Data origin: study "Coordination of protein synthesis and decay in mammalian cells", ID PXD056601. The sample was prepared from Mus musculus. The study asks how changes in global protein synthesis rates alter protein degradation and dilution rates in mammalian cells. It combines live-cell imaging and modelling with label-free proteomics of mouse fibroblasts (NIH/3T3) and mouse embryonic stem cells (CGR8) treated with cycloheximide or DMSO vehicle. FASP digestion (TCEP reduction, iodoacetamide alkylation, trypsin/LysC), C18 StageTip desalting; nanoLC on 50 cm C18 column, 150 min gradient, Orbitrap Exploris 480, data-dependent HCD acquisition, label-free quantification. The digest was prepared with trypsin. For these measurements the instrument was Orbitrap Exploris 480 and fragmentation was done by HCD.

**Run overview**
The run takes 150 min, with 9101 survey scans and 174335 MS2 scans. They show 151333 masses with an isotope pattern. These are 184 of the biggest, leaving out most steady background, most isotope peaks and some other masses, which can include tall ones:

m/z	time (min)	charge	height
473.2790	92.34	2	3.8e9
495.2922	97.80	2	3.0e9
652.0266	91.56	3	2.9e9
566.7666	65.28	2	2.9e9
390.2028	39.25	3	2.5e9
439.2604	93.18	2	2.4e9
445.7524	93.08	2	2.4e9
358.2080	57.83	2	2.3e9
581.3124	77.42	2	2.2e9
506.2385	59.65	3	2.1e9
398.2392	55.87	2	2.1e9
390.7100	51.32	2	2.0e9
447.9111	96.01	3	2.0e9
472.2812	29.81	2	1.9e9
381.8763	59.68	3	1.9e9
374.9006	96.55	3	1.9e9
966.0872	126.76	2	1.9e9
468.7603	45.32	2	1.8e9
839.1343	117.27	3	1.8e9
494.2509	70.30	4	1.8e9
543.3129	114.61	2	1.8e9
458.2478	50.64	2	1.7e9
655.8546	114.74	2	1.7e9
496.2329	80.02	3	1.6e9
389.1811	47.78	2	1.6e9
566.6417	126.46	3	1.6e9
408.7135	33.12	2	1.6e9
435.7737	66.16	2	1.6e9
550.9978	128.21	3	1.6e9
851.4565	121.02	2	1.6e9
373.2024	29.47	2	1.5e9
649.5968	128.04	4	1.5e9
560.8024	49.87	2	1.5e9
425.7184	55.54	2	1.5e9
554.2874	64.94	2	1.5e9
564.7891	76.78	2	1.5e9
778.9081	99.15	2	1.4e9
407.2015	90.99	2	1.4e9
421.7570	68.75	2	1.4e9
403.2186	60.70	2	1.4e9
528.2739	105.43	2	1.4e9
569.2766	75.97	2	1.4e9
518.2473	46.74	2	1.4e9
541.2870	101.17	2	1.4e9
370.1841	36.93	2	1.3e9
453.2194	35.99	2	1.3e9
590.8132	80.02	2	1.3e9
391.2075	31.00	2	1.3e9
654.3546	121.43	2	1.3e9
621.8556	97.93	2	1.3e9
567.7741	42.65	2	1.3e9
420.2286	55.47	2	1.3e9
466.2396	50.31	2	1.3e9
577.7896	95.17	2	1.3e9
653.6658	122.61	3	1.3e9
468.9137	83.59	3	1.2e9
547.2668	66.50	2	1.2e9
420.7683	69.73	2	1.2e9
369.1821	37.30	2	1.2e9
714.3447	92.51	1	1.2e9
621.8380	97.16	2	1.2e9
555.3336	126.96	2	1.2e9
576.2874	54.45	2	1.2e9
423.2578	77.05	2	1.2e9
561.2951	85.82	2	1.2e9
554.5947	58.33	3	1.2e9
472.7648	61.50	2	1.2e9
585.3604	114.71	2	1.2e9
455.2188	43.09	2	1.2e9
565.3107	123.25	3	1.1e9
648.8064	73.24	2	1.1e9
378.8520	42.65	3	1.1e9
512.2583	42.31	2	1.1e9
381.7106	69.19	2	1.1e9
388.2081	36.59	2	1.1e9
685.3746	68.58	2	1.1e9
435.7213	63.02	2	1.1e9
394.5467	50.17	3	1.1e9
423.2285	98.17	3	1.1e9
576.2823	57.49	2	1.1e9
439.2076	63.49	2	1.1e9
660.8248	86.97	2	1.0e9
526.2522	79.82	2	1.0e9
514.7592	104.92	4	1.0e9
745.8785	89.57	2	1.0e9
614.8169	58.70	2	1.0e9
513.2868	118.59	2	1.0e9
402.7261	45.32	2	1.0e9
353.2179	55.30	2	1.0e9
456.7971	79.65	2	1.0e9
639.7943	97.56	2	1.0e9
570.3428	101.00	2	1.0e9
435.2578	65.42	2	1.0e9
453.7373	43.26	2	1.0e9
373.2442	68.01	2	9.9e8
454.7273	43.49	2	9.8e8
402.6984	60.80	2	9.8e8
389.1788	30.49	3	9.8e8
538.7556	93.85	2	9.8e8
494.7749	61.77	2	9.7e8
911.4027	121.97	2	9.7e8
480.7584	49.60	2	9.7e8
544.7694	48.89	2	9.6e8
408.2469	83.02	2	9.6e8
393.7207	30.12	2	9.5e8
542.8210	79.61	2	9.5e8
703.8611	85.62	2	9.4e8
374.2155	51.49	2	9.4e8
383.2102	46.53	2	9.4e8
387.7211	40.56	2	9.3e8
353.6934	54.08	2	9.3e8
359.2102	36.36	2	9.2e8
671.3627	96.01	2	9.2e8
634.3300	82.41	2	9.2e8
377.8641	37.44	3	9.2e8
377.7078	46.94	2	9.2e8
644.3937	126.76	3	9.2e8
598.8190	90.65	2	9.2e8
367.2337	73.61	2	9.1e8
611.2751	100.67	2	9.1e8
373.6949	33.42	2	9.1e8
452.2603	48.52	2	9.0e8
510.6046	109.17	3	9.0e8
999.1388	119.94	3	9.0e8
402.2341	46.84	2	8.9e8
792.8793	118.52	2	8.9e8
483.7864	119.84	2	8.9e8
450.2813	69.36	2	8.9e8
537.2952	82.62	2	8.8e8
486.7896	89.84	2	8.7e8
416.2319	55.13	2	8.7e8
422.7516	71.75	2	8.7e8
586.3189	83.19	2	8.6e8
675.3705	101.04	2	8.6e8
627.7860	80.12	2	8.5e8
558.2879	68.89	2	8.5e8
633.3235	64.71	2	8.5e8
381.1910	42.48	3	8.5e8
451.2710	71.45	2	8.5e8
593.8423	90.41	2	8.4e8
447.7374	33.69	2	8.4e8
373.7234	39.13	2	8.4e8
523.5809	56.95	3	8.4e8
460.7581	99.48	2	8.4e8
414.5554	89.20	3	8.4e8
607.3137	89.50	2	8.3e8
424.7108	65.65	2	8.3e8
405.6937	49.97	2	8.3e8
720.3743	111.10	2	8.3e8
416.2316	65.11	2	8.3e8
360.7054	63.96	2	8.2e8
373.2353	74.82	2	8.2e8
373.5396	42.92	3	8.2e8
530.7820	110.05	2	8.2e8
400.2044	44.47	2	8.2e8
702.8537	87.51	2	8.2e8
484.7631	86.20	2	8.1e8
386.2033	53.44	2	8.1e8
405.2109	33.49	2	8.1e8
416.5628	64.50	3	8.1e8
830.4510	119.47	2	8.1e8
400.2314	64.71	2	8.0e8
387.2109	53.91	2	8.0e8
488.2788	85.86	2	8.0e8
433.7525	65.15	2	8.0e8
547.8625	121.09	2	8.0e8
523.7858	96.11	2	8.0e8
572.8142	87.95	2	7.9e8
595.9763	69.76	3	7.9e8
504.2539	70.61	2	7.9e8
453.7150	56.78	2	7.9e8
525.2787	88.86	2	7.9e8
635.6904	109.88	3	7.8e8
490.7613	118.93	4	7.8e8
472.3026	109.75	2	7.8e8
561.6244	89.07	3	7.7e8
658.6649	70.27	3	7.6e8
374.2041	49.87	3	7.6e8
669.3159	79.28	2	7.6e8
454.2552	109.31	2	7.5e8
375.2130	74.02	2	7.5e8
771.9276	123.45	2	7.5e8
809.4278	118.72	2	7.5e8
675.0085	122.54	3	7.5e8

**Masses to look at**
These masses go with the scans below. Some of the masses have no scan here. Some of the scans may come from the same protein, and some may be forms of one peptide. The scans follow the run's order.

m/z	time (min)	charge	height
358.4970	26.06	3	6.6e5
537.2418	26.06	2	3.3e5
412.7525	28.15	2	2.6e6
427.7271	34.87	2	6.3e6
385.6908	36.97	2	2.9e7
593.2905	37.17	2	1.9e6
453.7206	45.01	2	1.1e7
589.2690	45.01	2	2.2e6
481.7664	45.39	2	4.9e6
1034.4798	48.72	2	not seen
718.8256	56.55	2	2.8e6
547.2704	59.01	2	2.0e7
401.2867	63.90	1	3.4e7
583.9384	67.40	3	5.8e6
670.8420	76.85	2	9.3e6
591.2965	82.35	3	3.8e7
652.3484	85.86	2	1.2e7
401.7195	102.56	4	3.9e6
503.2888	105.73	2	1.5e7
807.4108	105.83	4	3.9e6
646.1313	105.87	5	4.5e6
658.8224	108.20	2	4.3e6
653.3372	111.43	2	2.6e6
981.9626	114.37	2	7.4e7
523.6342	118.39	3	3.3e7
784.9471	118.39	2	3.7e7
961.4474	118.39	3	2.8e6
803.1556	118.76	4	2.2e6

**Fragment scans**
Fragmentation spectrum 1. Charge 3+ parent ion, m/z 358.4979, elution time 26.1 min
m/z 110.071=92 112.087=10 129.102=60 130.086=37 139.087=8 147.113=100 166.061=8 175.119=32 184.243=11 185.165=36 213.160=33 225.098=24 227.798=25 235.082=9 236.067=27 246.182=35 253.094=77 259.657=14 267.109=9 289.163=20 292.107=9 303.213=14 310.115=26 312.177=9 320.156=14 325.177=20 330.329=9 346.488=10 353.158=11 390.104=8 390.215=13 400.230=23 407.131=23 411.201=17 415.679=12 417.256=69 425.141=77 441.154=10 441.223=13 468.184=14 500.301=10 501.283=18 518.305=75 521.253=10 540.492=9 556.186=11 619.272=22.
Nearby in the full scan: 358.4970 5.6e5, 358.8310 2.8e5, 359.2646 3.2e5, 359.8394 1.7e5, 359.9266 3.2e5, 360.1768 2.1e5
Explained peaks: y1 +K at 147.113; y2 +R at 303.213; y3 +N at 417.256; y4 +T at 518.305; y4++ at 259.657; y5++ +M at 325.177; y7++ +GD at 411.201; y8+++ +H at 320.156; b2 +DH at 253.094; b3 +G at 310.115; b4 +D at 425.141; b5 +M at 556.186; y1-H2O at 129.102; y1-NH3 at 130.086; y3-NH3 at 400.230; y4-NH3 at 501.283; b2-H2O at 235.082; b3-H2O at 292.107; b4-H2O at 407.131; a2 at 225.098; internal HGDM at 441.154; H immonium at 110.071; R-NH3 immonium at 112.087
Likeliest peptide: DHGDMTNRK, near certain, 99%
From: Pre-mRNA-processing-splicing factor 8 (Prpf8, Q99PV0)

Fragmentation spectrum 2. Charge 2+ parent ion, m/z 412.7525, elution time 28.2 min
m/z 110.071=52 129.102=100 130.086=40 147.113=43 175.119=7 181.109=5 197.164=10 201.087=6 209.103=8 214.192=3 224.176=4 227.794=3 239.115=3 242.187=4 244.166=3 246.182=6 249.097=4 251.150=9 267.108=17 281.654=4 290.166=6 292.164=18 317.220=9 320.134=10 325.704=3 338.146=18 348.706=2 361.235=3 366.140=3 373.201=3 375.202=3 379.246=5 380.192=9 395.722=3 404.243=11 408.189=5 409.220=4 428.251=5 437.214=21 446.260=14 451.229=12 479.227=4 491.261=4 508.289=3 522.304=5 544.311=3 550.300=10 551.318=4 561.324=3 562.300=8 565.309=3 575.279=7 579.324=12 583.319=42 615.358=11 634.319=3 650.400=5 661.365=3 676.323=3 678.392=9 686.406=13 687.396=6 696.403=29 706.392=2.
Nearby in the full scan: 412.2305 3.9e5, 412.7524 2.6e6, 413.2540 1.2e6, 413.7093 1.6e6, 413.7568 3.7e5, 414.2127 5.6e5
Explained peaks: y1 +K at 147.113; y2 +V at 246.182; y3 +A at 317.220; y4 +E at 446.260; y5 +H at 583.319; y5++ at 292.164; y6 +L at 696.403; y6++ at 348.706; b2 +KL at 242.187; b3 +H at 379.246; b4 +E at 508.289; b5 +A at 579.324; b5++ at 290.166; b6 +V at 678.392; y1-H2O at 129.102; y1-NH3 at 130.086; y4-H2O at 428.251; y5-H2O at 565.309; b2-H2O at 224.176; b3-H2O at 361.235; b4-NH3 at 491.261; b5-NH3 at 562.300; b5-NH3++ at 281.654; b6-NH3 at 661.365; a2 at 214.192; a6 at 650.400; prec-NH3++ at 404.243; internal EA at 201.087; internal HE-CO at 239.115; internal HE-H2O at 249.097; internal LH at 251.150; internal HE at 267.108; internal HEA-H2O at 320.134; internal HEA at 338.146; internal LHE at 380.192; internal HEAV at 437.214; internal LHEA at 451.229; H immonium at 110.071
Likeliest peptide: KLHEAVK, near certain, 99%
From: Cullin-4A (Cul4a, Q3TCH7)

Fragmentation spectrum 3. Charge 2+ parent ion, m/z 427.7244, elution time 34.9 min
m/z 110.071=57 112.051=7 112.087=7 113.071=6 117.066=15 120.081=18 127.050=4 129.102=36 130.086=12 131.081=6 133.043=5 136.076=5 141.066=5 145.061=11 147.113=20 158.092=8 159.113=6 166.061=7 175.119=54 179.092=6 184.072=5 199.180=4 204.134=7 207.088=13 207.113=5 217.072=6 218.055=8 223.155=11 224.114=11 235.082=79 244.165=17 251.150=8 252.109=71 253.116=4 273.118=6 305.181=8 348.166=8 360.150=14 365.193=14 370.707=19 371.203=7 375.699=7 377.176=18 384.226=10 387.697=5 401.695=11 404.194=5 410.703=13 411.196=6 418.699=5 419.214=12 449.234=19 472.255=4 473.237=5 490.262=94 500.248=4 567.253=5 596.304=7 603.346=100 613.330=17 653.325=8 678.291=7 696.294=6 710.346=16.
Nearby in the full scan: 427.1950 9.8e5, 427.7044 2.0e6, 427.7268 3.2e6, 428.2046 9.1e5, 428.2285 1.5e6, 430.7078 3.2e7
Explained peaks: y1 +R at 175.119; y3 +SD at 377.176; y4 +I at 490.262; y5 +I at 603.346; y6++ +H at 370.707; b2 +NH at 252.109; b3 +I at 365.193; y1-NH3 at 158.092; y2-NH3 at 273.118; y3-NH3 at 360.150; y4-H2O at 472.255; y4-NH3 at 473.237; b2-NH3 at 235.082; b3-NH3 at 348.166; a2 at 224.114; prec-NH3++ at 419.214; internal HI-CO at 223.155; internal HI at 251.150; H immonium at 110.071; R-NH3 immonium at 112.087
Likeliest peptide: NHIISDR, very likely, 90%
From: Cullin-4A (Cul4a, Q3TCH7)

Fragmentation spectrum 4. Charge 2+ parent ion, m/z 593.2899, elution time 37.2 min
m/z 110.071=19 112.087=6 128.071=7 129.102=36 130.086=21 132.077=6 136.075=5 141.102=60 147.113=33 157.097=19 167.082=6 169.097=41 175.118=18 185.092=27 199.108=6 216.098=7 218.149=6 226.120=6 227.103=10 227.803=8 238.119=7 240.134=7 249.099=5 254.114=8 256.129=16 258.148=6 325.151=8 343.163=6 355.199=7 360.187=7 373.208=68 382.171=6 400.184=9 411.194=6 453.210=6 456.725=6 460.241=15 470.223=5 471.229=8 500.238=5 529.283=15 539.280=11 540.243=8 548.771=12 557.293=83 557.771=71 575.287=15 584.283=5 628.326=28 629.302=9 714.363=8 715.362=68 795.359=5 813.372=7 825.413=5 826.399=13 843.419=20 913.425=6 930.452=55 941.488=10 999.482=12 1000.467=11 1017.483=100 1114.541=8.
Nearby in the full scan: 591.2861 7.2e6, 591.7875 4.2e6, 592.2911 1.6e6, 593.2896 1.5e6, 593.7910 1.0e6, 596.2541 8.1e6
Explained peaks: y1 +K at 147.113; y3 +PE at 373.208; y4 +S at 460.241; y5 +P at 557.293; y6 +A at 628.326; y7 +S at 715.362; y8 +Q at 843.419; y9 +S at 930.452; y10 +S at 1017.483; y11 +P at 1114.541; y11++ at 557.771; b2 +AP at 169.097; b3 +S at 256.129; b4 +S at 343.163; b9 at 813.372; y1-H2O at 129.102; y1-NH3 at 130.086; y2-H2O at 258.148; y3-H2O at 355.199; y5-H2O at 539.280; y8-H2O at 825.413; y8-NH3 at 826.399; y9-NH3 at 913.425; y9-H2O++ at 456.725; y10-H2O at 999.482; y10-H2O++ at 500.238; y11-H2O++ at 548.771; b3-H2O at 238.119; b4-H2O at 325.151; b5-H2O at 453.210; b6-H2O at 540.243; b9-H2O at 795.359; a2 at 141.102; prec-H2O++ at 584.283; internal PS-CO at 157.097; internal PS-H2O at 167.082; internal PS at 185.092; internal PE-CO at 199.108; internal SQ at 216.098; internal PE at 227.103; internal PSSQ at 400.184
Likeliest peptide: APSSQSAPSPEK, near certain, 99%
From: Dehydrogenase/reductase SDR family member 13 (Dhrs13, Q5SS80)

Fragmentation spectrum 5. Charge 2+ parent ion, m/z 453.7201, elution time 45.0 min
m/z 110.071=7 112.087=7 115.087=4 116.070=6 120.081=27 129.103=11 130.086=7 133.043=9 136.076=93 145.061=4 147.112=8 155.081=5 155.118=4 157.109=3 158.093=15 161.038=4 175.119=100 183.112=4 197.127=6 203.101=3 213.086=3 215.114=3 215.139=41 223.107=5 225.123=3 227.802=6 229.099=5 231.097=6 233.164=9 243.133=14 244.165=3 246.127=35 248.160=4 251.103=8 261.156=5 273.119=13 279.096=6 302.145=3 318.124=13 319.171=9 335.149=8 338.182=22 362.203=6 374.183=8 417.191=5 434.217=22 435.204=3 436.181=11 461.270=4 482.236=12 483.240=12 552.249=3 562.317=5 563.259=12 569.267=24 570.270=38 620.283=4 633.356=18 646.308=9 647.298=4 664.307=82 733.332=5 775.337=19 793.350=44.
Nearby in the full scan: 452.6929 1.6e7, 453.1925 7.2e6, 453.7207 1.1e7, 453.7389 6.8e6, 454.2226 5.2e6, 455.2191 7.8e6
Explained peaks: y1 +R at 175.119; y2 +C(cam) at 335.149; y3 +V at 434.217; y4 +E at 563.259; y5 +T at 664.307; y6 +E at 793.350; b2 +IE at 243.133; y1-H2O at 157.109; y1-NH3 at 158.093; y2-NH3 at 318.124; y3-NH3 at 417.191; y6-H2O at 775.337; b2-H2O at 225.123; a2 at 215.139; internal ET-CO at 203.101; internal ET-H2O at 213.086; internal ET at 231.097; R-NH3 immonium at 112.087; C(cam) immonium at 133.043
Likeliest peptide: IETEVC(cam)R, near certain, 99%
From: Centromere/kinetochore protein zw10 homolog (Zw10, O54692)

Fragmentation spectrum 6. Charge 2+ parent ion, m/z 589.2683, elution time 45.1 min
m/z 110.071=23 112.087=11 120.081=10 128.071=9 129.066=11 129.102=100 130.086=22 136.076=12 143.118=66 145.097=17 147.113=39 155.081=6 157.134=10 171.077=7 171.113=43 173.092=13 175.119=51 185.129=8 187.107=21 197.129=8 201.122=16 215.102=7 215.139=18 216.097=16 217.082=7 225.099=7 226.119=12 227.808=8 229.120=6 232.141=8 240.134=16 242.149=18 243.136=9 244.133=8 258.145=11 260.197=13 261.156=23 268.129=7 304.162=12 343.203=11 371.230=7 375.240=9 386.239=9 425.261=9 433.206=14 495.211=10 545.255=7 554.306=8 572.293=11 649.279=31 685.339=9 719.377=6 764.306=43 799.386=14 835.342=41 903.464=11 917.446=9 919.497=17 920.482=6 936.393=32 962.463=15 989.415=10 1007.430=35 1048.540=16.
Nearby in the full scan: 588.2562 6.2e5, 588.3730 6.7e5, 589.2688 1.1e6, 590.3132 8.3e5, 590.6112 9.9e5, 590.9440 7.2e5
Explained peaks: y1 +R at 175.119; y2 +E at 304.162; y3 +E at 433.206; y5 +TD at 649.279; y6 +D at 764.306; y7 +A at 835.342; y8 +T at 936.393; y9 +A at 1007.430; b2 +GI at 171.113; b3 +A at 242.149; y9-H2O at 989.415; y9-H2O++ at 495.211; a2 at 143.118; R-NH3 immonium at 112.087
Likeliest peptide: GIATADTDEER, near certain, 99%
From: Caspase-12 (Casp12, O08736)

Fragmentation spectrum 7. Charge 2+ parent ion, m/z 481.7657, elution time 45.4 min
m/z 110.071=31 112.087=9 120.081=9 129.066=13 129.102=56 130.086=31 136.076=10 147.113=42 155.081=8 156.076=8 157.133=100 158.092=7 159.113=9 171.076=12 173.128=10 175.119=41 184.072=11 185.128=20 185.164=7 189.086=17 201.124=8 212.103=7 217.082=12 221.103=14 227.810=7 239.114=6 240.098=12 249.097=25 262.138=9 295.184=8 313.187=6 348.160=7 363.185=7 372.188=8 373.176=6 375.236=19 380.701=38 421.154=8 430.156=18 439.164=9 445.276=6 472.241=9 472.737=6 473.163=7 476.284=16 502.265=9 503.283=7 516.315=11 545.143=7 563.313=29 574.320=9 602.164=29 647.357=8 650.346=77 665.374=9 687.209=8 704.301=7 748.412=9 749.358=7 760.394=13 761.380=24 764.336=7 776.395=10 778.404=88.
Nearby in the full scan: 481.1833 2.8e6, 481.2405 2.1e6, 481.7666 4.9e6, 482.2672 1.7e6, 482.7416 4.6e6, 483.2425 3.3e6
Explained peaks: y1 +R at 175.119; y3 +SI at 375.236; y4 +T at 476.284; y5 +S at 563.313; y6 +S at 650.346; y7 +Q at 778.404; b2 +AI at 185.128; b3 +Q at 313.187; y1-NH3 at 158.092; y7-H2O at 760.394; y7-NH3 at 761.380; y7-H2O++ at 380.701; a2 at 157.133; internal ST-H2O at 171.076; internal SI-CO at 173.128; internal ST at 189.086; internal SI at 201.124; R-NH3 immonium at 112.087
Likeliest peptide: AIQSSTSIR, near certain, 99%
From: Cullin-4A (Cul4a, Q3TCH7)

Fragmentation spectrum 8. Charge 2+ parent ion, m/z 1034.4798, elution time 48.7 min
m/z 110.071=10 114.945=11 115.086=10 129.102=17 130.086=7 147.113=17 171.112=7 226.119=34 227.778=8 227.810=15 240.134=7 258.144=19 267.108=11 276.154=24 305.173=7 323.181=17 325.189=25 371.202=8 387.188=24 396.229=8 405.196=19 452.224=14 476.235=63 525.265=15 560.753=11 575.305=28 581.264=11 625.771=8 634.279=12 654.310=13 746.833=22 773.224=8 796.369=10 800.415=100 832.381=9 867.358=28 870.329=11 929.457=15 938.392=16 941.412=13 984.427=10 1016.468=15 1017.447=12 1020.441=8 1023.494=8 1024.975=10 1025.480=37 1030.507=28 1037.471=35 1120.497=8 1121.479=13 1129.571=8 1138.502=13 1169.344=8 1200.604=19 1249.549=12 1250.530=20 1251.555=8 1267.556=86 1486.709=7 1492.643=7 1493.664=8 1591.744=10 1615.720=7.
Explained peaks: y1 +K at 147.113; y2 +E at 276.154; y3 +E at 405.196; y4 +A at 476.235; y5 +V at 575.305; y7 +PQ at 800.415; y8 +E at 929.457; y9 +T at 1030.507; y10 +V at 1129.571; y11 +A at 1200.604; y14 +NGD at 1486.709; y15 +E at 1615.720; y17++ +HE at 941.412; b3 +KGH at 323.181; b4 +E at 452.224; b5 +E at 581.264; b8 +NGD at 867.358; b9 +A at 938.392; b10 +V at 1037.471; b11 +T at 1138.502; b12 +E at 1267.556; b12++ at 634.279; b14 +PQ at 1492.643; b14++ at 746.833; b15 +V at 1591.744; b15++ at 796.369; y1-H2O at 129.102; y1-NH3 at 130.086; y2-H2O at 258.144; y3-H2O at 387.188; b3-H2O at 305.173; b10-NH3 at 1020.441; b11-H2O at 1120.497; b11-NH3 at 1121.479; b11-H2O++ at 560.753; b12-H2O at 1249.549; b12-NH3 at 1250.530; b12-NH3++ at 625.771; prec-H2O++ at 1024.975; prec-NH3++ at 1025.480; internal AV at 171.112; internal PQ at 226.119; internal HE at 267.108; internal PQV at 325.189; internal PQVAE at 525.265; internal PQVAEE at 654.310; H immonium at 110.071
Likeliest peptide: KGHEENGDAVTEPQVAEEK at M+1, near certain, 99%
From: ATP-binding cassette sub-family F member 2 (Abcf2, Q99LE6)

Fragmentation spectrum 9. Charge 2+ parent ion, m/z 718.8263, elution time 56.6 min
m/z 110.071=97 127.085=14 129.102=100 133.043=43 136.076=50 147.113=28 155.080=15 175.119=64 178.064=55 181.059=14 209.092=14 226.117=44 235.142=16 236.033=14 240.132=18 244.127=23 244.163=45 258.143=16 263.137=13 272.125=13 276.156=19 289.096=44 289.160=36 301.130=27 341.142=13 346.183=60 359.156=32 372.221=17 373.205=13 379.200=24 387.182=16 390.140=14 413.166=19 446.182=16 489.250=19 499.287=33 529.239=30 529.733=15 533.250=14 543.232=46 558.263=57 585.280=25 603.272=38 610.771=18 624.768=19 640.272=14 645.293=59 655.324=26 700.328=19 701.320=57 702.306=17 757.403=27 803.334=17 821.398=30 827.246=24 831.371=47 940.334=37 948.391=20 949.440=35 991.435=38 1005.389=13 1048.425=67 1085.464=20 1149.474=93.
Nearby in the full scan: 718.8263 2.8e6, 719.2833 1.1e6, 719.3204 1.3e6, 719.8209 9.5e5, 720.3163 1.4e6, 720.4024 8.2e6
Explained peaks: y4 at 489.250; b2 +DK at 244.127; b3 +D at 359.156; b4 +S at 446.182; b5 +P at 543.232; b8 +NQY at 948.391; b9 +H at 1085.464; b10++ +Y at 624.768; b2-H2O at 226.117; b3-H2O at 341.142; H immonium at 110.071; Y immonium at 136.076
Likeliest peptide: DKDSPNQYHYVA, near certain, 99%
From: Cullin-4A (Cul4a, Q3TCH7)

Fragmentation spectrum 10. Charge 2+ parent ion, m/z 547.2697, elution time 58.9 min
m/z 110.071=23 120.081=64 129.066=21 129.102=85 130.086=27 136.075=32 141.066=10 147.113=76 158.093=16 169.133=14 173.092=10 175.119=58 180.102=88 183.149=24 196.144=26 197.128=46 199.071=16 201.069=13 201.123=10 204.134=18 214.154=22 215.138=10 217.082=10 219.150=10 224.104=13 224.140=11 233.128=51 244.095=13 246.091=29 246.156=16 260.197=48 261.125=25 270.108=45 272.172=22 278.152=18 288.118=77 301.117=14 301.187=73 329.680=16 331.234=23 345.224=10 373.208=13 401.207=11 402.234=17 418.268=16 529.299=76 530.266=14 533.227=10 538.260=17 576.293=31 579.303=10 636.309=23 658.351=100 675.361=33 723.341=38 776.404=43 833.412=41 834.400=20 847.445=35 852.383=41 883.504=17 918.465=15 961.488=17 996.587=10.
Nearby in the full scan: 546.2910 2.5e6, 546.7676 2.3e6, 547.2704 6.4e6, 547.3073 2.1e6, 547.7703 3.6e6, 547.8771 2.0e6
Explained peaks: none made
Likeliest peptide: not identified

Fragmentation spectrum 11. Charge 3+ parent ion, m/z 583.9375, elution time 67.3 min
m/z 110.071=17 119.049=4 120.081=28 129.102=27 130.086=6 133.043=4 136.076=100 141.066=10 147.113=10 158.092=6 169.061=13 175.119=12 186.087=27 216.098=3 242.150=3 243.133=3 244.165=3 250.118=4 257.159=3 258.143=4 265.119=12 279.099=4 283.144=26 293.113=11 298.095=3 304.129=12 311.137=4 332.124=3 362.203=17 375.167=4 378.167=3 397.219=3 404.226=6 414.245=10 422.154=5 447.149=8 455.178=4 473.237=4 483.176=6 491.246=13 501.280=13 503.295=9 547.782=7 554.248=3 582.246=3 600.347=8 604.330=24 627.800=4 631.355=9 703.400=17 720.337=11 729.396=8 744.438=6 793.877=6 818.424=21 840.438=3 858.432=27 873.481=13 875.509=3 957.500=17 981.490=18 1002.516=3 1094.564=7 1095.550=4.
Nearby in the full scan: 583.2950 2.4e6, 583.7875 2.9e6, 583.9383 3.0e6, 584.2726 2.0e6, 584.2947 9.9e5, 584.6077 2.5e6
Explained peaks: y1 +R at 175.119; y4 +PAA at 414.245; y5 +S at 501.280; y6 +V at 600.347; y7 +E at 729.396; y8 +E at 858.432; y9 +V at 957.500; y10 +H at 1094.564; y10++ at 547.782; y11++ +C(cam) at 627.800; y13++ +AN at 720.337; y14++ +F at 793.877; b2 +YF at 311.137; y1-NH3 at 158.092; y4-NH3 at 397.219; a2 at 283.144; internal AN at 186.087; internal C(cam)H at 298.095; internal ANC(cam)H at 483.176; H immonium at 110.071; F immonium at 120.081; C(cam) immonium at 133.043; Y immonium at 136.076
Likeliest peptide: YFANC(cam)HVEEVSPAAR, near certain, 99%
From: Dehydrogenase/reductase SDR family member 13 (Dhrs13, Q5SS80)
Further peaks fit a co-eluting peptide: YEELQVTAGR [z=2] - b2 at 293.113; y4 at 404.226; b3 at 422.154; y5 at 503.295; y6 at 631.355; y7 at 744.438; y8 at 873.481; y9 at 1002.516

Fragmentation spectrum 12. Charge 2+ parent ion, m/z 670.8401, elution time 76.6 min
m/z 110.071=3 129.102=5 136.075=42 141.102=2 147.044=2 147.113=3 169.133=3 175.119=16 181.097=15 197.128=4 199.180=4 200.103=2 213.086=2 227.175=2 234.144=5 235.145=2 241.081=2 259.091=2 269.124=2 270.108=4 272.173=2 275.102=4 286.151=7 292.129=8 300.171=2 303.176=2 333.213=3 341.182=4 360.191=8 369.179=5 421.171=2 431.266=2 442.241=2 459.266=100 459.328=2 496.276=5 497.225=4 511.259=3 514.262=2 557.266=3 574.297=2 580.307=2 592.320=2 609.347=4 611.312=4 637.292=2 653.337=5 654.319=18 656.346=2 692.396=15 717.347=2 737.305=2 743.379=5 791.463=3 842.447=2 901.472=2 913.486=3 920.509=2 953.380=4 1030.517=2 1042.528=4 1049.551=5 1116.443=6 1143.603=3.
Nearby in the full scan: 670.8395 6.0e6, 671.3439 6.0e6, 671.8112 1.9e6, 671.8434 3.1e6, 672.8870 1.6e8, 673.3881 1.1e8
Explained peaks: y1 +K at 147.113; y2 +S at 234.144; y3 +V at 333.213; y4 +Y at 496.276; y6 +PV at 692.396; y7 +V at 791.463; y8 +E at 920.509; y9 +E at 1049.551; b2 +YQ at 292.129; b3 +E at 421.171; y1-H2O at 129.102; y10-H2O++ at 580.307; b2-NH3 at 275.102; internal PVY at 360.191; Y immonium at 136.075
Likeliest peptide: YQEEVPVYVSK, near certain, 99%
From: Centromere/kinetochore protein zw10 homolog (Zw10, O54692)

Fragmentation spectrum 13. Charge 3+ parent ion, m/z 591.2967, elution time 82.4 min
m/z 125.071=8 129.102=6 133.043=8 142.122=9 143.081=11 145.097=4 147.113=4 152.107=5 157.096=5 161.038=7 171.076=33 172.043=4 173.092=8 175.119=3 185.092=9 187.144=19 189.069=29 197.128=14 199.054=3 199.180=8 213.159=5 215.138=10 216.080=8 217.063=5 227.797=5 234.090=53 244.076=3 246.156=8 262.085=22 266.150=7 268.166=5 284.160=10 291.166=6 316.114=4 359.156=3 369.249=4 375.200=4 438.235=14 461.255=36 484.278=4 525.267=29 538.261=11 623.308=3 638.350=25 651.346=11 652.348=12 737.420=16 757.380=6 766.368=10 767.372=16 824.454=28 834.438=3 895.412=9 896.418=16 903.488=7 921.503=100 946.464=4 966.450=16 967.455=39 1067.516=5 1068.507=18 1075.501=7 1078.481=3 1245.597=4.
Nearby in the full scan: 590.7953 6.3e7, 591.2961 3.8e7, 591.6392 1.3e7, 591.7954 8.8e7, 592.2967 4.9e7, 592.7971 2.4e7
Explained peaks: y1 +K at 147.113; y8 at 921.503; y8++ at 461.255; b3++ +KES at 173.092; y1-H2O at 129.102; y8-H2O at 903.488; b8-H2O at 946.464
Likeliest peptide: KESFEETLDPFSSKK, toss-up, 60%
From: WHEP-TRS domain-containing protein (F13a1, Q9DBT1), if the peptide is right
Further peaks fit a co-eluting peptide: LTAEDLYEAR [z=2] - y1 at 175.119; b2 at 215.138; y2 at 246.156; y3 at 375.200; y4 at 538.261; y5 at 651.346; y6 at 766.368; y7 at 895.412; y8 at 966.450

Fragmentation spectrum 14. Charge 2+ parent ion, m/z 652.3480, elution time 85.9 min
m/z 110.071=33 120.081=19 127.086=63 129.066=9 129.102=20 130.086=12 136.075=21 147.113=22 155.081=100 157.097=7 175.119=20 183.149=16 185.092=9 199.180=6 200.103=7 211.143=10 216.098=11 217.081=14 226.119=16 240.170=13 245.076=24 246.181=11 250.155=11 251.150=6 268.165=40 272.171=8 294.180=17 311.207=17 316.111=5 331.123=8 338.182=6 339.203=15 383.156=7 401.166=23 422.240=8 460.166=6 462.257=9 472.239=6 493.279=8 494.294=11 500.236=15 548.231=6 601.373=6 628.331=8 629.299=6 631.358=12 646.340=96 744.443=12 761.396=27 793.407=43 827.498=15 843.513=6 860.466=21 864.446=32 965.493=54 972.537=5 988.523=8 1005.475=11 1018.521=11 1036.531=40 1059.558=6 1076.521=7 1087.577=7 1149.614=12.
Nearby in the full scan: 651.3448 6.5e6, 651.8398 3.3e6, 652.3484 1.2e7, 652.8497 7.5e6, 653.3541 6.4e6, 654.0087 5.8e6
Explained peaks: y1 +K at 147.113; y2 +V at 246.181; y4 +SE at 462.257; y6 +PS at 646.340; y7 +F at 793.407; y8 +A at 864.446; y9 +T at 965.493; y10 +A at 1036.531; y11 +L at 1149.614; b2 +GP at 155.081; b3 +L at 268.165; b4 +A at 339.203; y1-H2O at 129.102; y1-NH3 at 130.086; y6-H2O at 628.331; y10-H2O at 1018.521; b3-H2O at 250.155; b5-H2O at 422.240; b6-H2O at 493.279; a2 at 127.086; a3 at 240.170; a4 at 311.207; internal PS-CO at 157.097; internal PL-CO at 183.149; internal PS at 185.092; internal PL at 211.143; internal SE at 217.081; internal PSSE at 401.166; internal PSSEV at 500.236; F immonium at 120.081
Likeliest peptide: GPLATAFPSSEVK, near certain, 99%
From: Centromere/kinetochore protein zw10 homolog (Zw10, O54692)

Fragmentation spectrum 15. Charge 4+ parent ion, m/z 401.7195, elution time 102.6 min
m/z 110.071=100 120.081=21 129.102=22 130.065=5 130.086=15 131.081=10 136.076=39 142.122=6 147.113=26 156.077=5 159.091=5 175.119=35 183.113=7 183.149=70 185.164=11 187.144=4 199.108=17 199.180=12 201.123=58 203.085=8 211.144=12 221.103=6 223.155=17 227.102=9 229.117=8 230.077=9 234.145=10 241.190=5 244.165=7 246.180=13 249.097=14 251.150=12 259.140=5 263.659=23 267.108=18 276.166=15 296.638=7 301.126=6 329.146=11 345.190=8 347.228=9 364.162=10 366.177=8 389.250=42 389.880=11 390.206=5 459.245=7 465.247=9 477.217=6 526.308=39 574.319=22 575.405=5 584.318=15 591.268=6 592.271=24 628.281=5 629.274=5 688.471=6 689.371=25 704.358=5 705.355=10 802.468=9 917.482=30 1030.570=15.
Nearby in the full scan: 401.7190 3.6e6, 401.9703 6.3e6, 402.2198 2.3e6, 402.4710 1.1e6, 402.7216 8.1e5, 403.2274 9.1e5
Explained peaks: y1 +R at 175.119; y2 +T at 276.166; y3 +L at 389.250; y4 +H at 526.308; y4++ at 263.659; y5 +Y at 689.371; y5++ at 345.190; y7 +DI at 917.482; y7++ at 459.245; y8 +I at 1030.570; y9++ +H at 584.318; y9+++ at 389.880; y11+++ +PE at 465.247; b2 +PI at 211.144; y2-NH3 at 259.140; a2 at 183.149; internal PE-CO at 199.108; internal ID-CO at 201.123; internal HI-CO at 223.155; internal PE at 227.102; internal ID at 229.117; internal EH-H2O at 249.097; internal HI at 251.150; internal EH at 267.108; internal PEH at 364.162; internal HID at 366.177; internal PEHID at 592.271; internal PEHIDI at 705.355; H immonium at 110.071; Y immonium at 136.076
Likeliest peptide: PIPEHIDIYHLTR, near certain, 99%
From: ATP-binding cassette sub-family F member 2 (Abcf2, Q99LE6)

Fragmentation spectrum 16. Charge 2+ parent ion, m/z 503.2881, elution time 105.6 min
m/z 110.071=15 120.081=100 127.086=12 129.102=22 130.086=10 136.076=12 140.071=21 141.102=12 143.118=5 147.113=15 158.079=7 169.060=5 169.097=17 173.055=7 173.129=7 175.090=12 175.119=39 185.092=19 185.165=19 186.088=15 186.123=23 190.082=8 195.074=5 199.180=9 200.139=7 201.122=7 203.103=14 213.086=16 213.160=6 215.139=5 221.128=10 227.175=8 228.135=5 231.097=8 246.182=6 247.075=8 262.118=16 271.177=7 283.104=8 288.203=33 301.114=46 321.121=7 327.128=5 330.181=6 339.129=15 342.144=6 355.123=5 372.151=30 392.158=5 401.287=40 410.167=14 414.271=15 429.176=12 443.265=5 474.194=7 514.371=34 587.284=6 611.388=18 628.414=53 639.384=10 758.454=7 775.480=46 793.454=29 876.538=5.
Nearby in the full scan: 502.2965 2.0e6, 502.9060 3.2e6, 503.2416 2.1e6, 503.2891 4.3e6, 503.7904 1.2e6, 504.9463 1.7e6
Explained peaks: y1 +R at 175.119; y2 +L at 288.203; y3 +L at 401.287; y4 +L at 514.371; y5 +N at 628.414; y6 +F at 775.480; b2 +ET at 231.097; y2-NH3 at 271.177; y5-NH3 at 611.388; y6-NH3 at 758.454; b2-H2O at 213.086; b4-H2O at 474.194; b5-H2O at 587.284; a2 at 203.103; internal LL-CO at 199.180; internal NL-CO at 200.139; internal LL at 227.175; internal NL at 228.135; internal FN at 262.118; F immonium at 120.081
Likeliest peptide: ETFNLLLR, near certain, 99%
From: Dehydrogenase/reductase SDR family member 13 (Dhrs13, Q5SS80)

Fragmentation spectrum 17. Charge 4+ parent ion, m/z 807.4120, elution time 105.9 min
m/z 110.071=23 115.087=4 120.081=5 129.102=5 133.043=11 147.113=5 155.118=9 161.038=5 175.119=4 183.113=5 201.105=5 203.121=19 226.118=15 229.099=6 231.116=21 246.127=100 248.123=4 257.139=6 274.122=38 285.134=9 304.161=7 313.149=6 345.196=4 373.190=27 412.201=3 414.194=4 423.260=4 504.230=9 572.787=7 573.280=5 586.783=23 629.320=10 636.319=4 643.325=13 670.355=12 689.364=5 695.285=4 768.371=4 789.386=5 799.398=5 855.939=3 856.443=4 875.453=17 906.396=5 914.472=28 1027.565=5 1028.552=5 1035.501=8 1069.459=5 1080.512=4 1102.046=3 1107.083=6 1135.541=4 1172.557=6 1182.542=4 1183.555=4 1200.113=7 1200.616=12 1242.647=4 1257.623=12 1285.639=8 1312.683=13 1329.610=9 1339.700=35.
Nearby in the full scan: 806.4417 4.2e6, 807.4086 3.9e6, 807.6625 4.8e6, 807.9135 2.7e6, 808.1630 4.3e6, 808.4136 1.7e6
Explained peaks: y1 +K at 147.113; y3 +YL at 423.260; y5 +HE at 689.364; y7 +PQ at 914.472; y8 +L at 1027.565; y10 +SQ at 1242.647; y11 +P at 1339.700; y11++ at 670.355; y19++ at 1107.083; y20++ +W at 1200.113; y22++ +PQ at 1312.683; y22+++ at 875.453; b2 +C(cam)I at 274.122; b3 +V at 373.190; b4 +M at 504.230; b10 at 1172.557; y1-H2O at 129.102; a1 at 133.043; a2 at 246.127; a3 at 345.196; internal VM-CO at 203.121; internal PQ at 226.118; internal VM at 231.116; internal PSQ at 313.149; internal PQW at 412.201; internal PQHEYL at 768.371; H immonium at 110.071; y20++ 13C at 1200.616
Likeliest peptide: C(cam)IVMVPQWGTHQTVHLPSQLPQHEYLK, near certain, 99%
From: Pre-mRNA-processing-splicing factor 8 (Prpf8, Q99PV0)

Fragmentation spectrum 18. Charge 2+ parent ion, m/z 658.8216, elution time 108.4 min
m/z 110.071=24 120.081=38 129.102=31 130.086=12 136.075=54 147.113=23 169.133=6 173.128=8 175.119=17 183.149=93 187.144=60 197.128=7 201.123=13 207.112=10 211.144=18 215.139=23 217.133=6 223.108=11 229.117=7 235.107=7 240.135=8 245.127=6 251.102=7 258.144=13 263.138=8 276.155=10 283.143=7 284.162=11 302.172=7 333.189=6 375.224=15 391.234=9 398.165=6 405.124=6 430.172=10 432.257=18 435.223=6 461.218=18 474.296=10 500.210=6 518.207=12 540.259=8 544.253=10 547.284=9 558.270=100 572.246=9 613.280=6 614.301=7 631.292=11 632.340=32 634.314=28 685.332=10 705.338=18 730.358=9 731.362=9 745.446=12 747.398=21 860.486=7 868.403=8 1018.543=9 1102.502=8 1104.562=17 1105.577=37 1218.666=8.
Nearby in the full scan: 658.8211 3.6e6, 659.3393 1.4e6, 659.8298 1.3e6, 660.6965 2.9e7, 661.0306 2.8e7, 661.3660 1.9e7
Explained peaks: y1 +K at 147.113; y4 +PC(cam)G at 461.218; y5 +P at 558.270; y6 +F at 705.338; y7 +Y at 868.403; y9 +SF at 1102.502; b2 +TL at 215.139; b3 +S at 302.172; y1-H2O at 129.102; y1-NH3 at 130.086; b2-H2O at 197.128; b3-H2O at 284.162; a2 at 187.144; F immonium at 120.081; Y immonium at 136.075
Likeliest peptide: TLSFYFPPC(cam)GK, near certain, 99%
From: ATP-binding cassette sub-family F member 2 (Abcf2, Q99LE6)
Further peaks fit a co-eluting peptide: YSIFTEKDEILSDVASR [z=3] - y1 at 175.119; b2 at 251.102; y3 at 333.189; y4 at 432.257; y5 at 547.284; y6 at 634.314; y7 at 747.398; y8 at 860.486

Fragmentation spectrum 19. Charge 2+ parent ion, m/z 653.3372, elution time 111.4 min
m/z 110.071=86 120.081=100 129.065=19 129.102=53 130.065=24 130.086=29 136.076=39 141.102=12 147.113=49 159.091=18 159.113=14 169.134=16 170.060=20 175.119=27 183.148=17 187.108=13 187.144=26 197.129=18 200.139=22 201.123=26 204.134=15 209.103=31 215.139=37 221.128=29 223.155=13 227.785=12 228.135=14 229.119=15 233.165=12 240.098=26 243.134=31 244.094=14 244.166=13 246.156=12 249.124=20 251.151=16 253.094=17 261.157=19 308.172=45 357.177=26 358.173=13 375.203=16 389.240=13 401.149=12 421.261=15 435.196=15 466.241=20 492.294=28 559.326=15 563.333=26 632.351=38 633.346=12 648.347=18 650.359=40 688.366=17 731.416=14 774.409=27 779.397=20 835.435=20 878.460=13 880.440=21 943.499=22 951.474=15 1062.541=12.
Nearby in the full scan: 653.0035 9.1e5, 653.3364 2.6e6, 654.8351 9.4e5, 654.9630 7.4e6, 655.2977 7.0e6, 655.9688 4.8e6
Explained peaks: y1 +K at 147.113; y3 +LE at 389.240; y5 +NF at 650.359; y6 +E at 779.397; y7 +V at 878.460; y1-H2O at 129.102; y1-NH3 at 130.086; y5-H2O at 632.351; internal ENL at 357.177; internal NFL at 375.203; F immonium at 120.081
Likeliest peptide: AENLVENFLEK, near certain, 99%
From: Caspase-12 (Casp12, O08736)

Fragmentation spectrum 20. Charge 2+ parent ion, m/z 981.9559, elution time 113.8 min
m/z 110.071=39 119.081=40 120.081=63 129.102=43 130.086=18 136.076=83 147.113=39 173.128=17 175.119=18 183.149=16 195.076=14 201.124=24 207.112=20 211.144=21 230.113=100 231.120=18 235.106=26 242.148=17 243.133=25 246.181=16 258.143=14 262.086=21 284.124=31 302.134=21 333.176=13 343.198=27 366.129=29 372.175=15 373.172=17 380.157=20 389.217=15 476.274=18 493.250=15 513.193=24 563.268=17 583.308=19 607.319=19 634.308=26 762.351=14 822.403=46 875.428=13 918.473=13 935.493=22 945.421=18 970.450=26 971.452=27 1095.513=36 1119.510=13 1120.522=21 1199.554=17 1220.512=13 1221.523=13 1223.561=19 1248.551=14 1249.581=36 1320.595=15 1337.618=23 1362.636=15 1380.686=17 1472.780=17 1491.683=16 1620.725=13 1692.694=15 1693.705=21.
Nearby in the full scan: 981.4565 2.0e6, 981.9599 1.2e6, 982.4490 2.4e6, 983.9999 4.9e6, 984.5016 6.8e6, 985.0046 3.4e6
Explained peaks: y1 +K at 147.113; y2 +V at 246.181; y4 +TE at 476.274; y5 +M at 607.319; y7 +SQ at 822.403; y8 +I at 935.493; y9 +C(cam) at 1095.513; y10 +Q at 1223.561; y11 +N at 1337.618; b2 +FS at 235.106; b4 +YD at 513.193; y1-H2O at 129.102; y1-NH3 at 130.086; y8-NH3 at 918.473; y11-NH3 at 1320.595; b3-H2O at 380.157; a2 at 207.112; internal SYD at 366.129; F immonium at 120.081; Y immonium at 136.076
Likeliest peptide: FSYDLNQC(cam)ISQMTEVK, very likely, 90%
From: Golgi membrane protein 1 (Golm1, Q91XA2)
Further peaks fit a co-eluting peptide: TQLEELEDELQATEDAK [z=2] - b2 at 230.113; y3 at 333.176; b3 at 343.198; y5 at 563.268; y6 at 634.308; y10 at 1119.510; y11 at 1248.551

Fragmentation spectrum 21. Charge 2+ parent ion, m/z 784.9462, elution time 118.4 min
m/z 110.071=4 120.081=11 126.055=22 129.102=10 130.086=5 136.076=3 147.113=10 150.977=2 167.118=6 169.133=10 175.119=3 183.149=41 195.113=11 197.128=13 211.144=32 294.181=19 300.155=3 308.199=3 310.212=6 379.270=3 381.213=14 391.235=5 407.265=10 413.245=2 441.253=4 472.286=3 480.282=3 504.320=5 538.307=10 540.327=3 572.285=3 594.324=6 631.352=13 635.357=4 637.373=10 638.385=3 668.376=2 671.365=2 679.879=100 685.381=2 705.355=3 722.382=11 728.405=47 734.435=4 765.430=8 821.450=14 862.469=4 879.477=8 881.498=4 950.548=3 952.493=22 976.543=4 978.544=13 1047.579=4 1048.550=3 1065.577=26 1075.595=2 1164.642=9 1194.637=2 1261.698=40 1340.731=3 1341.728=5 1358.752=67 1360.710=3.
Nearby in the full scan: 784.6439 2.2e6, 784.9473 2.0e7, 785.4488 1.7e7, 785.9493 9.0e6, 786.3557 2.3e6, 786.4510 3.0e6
Explained peaks: y1 +K at 147.113; y2 +F at 294.181; y3 +S at 381.213; y4 +V at 480.282; y5 +N at 594.324; y6 +Q at 722.382; y7 +V at 821.450; y8 +M at 952.493; y9 +I at 1065.577; y10 +V at 1164.642; y11 +P at 1261.698; y11++ at 631.352; y12 +P at 1358.752; y12++ at 679.879; y13++ +P at 728.405; b2 +IP at 211.144; b3 +P at 308.199; b5 +PV at 504.320; y1-H2O at 129.102; y1-NH3 at 130.086; y6-NH3 at 705.355; y9-NH3 at 1048.550; y12-H2O at 1340.731; y12-NH3 at 1341.728; y12-NH3++ at 671.365; a2 at 183.149; internal PP-CO at 167.118; internal PV-CO at 169.133; internal PP at 195.113; internal PV at 197.128; internal PVI at 310.212; internal PPPV at 391.235; internal PPVI at 407.265; internal PVIM at 441.253; internal PPVIM at 538.307; internal PPPVIM at 635.357; internal PPVIMV at 637.373; internal PVIMVQ at 668.376; F immonium at 120.081
Likeliest peptide: IPPPVIMVQNVSFK, near certain, 99%
From: ATP-binding cassette sub-family F member 2 (Abcf2, Q99LE6)

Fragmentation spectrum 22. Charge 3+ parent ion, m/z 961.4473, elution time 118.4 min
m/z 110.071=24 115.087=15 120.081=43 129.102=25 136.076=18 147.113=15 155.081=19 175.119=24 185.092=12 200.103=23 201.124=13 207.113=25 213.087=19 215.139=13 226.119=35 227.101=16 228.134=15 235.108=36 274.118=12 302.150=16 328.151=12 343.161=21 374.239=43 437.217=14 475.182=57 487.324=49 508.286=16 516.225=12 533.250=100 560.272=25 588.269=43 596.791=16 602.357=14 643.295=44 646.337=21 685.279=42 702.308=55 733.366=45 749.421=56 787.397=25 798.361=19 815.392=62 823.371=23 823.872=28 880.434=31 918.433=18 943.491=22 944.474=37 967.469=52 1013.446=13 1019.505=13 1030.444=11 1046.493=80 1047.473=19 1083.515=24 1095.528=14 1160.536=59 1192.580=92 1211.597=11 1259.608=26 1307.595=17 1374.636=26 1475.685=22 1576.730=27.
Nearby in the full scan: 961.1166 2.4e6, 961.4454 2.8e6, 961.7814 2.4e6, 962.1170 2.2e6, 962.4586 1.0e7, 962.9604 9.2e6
Explained peaks: y1 +R at 175.119; y4 +PTC(cam) at 533.250; y5 +L at 646.337; y6 +S at 733.366; y7 +F at 880.434; y8 +S at 967.469; y9 +Q at 1095.528; y10 +P at 1192.580; y10++ at 596.791; y11 +D at 1307.595; b2 +AQ at 200.103; b9 at 918.433; b10 +E at 1047.473; y4-NH3 at 516.225; b10-NH3 at 1030.444; internal PET at 328.151; internal PETSLD at 643.295; F immonium at 120.081
Likeliest peptide: AQFTDAGNLEPETSLDPQSFSLPTC(cam)R at M+1, near certain, 99%
From: Centromere/kinetochore protein zw10 homolog (Zw10, O54692)

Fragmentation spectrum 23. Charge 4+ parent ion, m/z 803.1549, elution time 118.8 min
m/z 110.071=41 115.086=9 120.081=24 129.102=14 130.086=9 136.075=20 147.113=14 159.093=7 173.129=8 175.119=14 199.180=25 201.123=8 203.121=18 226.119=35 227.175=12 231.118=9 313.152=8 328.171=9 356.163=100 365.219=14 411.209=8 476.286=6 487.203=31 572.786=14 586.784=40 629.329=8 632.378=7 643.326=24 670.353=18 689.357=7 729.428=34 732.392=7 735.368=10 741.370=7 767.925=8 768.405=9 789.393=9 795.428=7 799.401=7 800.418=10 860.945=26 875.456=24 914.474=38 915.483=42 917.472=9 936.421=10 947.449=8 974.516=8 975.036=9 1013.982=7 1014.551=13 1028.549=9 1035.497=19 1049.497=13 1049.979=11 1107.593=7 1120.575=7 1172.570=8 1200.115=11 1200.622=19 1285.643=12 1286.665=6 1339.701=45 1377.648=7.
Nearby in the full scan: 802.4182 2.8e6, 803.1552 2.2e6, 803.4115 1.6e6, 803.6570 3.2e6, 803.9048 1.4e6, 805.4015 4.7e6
Explained peaks: y1 +K at 147.113; y5 at 689.357; y7 +PQ at 914.474; y11 at 1339.701; y11++ at 670.353; y13++ +HL at 795.428; y20++ at 1200.115; y20+++ at 800.418; y22+++ +PQ at 875.456; b3 +C(pyrocam)IV at 356.163; b4 +M at 487.203; y1-H2O at 129.102; y1-NH3 at 130.086; y6-H2O at 799.401; a3 at 328.171; internal PSQ at 313.152; H immonium at 110.071; Y immonium at 136.075; W immonium at 159.093; y7 13C at 915.483; y20++ 13C at 1200.622
Likeliest peptide: C(pyrocam)IVMVPQWGTHQTVHLPSQLPQHEYLK, toss-up, 40%
From: Pre-mRNA-processing-splicing factor 8 (Prpf8, Q99PV0), if the peptide is right

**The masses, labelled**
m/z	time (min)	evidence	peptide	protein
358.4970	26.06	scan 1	DHGDMTNRK	Prpf8
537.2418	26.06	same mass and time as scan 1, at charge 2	DHGDMTNRK	Prpf8
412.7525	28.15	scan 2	KLHEAVK	Cul4a
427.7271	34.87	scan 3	NHIISDR	Cul4a
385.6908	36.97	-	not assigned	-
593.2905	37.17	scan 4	APSSQSAPSPEK	Dhrs13
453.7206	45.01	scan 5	IETEVC(cam)R	Zw10
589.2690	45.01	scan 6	GIATADTDEER	Casp12
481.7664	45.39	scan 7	AIQSSTSIR	Cul4a
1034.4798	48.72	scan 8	KGHEENGDAVTEPQVAEEK at M+1	Abcf2
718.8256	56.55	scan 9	DKDSPNQYHYVA	Cul4a
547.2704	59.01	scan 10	not assigned	-
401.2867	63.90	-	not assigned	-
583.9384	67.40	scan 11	YFANC(cam)HVEEVSPAAR	Dhrs13
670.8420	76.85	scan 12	YQEEVPVYVSK	Zw10
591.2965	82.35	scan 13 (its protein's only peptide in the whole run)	KESFEETLDPFSSKK (uncertain)	F13a1, if the peptide is right (rests on one peptide)
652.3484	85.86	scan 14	GPLATAFPSSEVK	Zw10
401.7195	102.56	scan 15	PIPEHIDIYHLTR	Abcf2
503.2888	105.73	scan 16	ETFNLLLR	Dhrs13
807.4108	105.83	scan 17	C(cam)IVMVPQWGTHQTVHLPSQLPQHEYLK	Prpf8
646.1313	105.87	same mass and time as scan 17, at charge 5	C(cam)IVMVPQWGTHQTVHLPSQLPQHEYLK	Prpf8
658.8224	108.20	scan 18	TLSFYFPPC(cam)GK	Abcf2
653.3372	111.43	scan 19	AENLVENFLEK	Casp12
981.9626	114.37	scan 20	FSYDLNQC(cam)ISQMTEVK	Golm1
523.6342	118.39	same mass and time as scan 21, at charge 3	IPPPVIMVQNVSFK	Abcf2
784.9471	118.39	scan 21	IPPPVIMVQNVSFK	Abcf2
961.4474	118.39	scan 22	AQFTDAGNLEPETSLDPQSFSLPTC(cam)R at M+1	Zw10
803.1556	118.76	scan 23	C(pyrocam)IVMVPQWGTHQTVHLPSQLPQHEYLK (only a guess)	Prpf8, if the peptide is right

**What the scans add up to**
- Scans 1 and 17: 2 peptides of Pre-mRNA-processing-splicing factor 8 (Prpf8, Q99PV0). These scans cover residues 72-80 and 2144-2170 of its 2335 residues. Scan 23 may belong here too.
- Scans 2, 3, 7 and 9: 4 peptides of Cullin-4A (Cul4a, Q3TCH7). These scans cover residues 65-80, 180-186 and 748-759 of its 759 residues.
- Scans 4, 11 and 16: 3 peptides of Dehydrogenase/reductase SDR family member 13 (Dhrs13, Q5SS80). These scans cover residues 133-140, 281-295 and 333-344 of its 376 residues.
- Scans 5, 12, 14 and 22: 4 peptides of Centromere/kinetochore protein zw10 homolog (Zw10, O54692). These scans cover residues 77-83, 453-478, 709-719 and 746-758 of its 779 residues.
- Scans 6 and 19: 2 peptides of Caspase-12 (Casp12, O08736). These scans cover residues 55-65 and 313-323 of its 419 residues.
- Scans 8, 15, 18 and 21: 4 peptides of ATP-binding cassette sub-family F member 2 (Abcf2, Q99LE6). These scans cover residues 25-43, 142-154 and 385-409 of its 628 residues.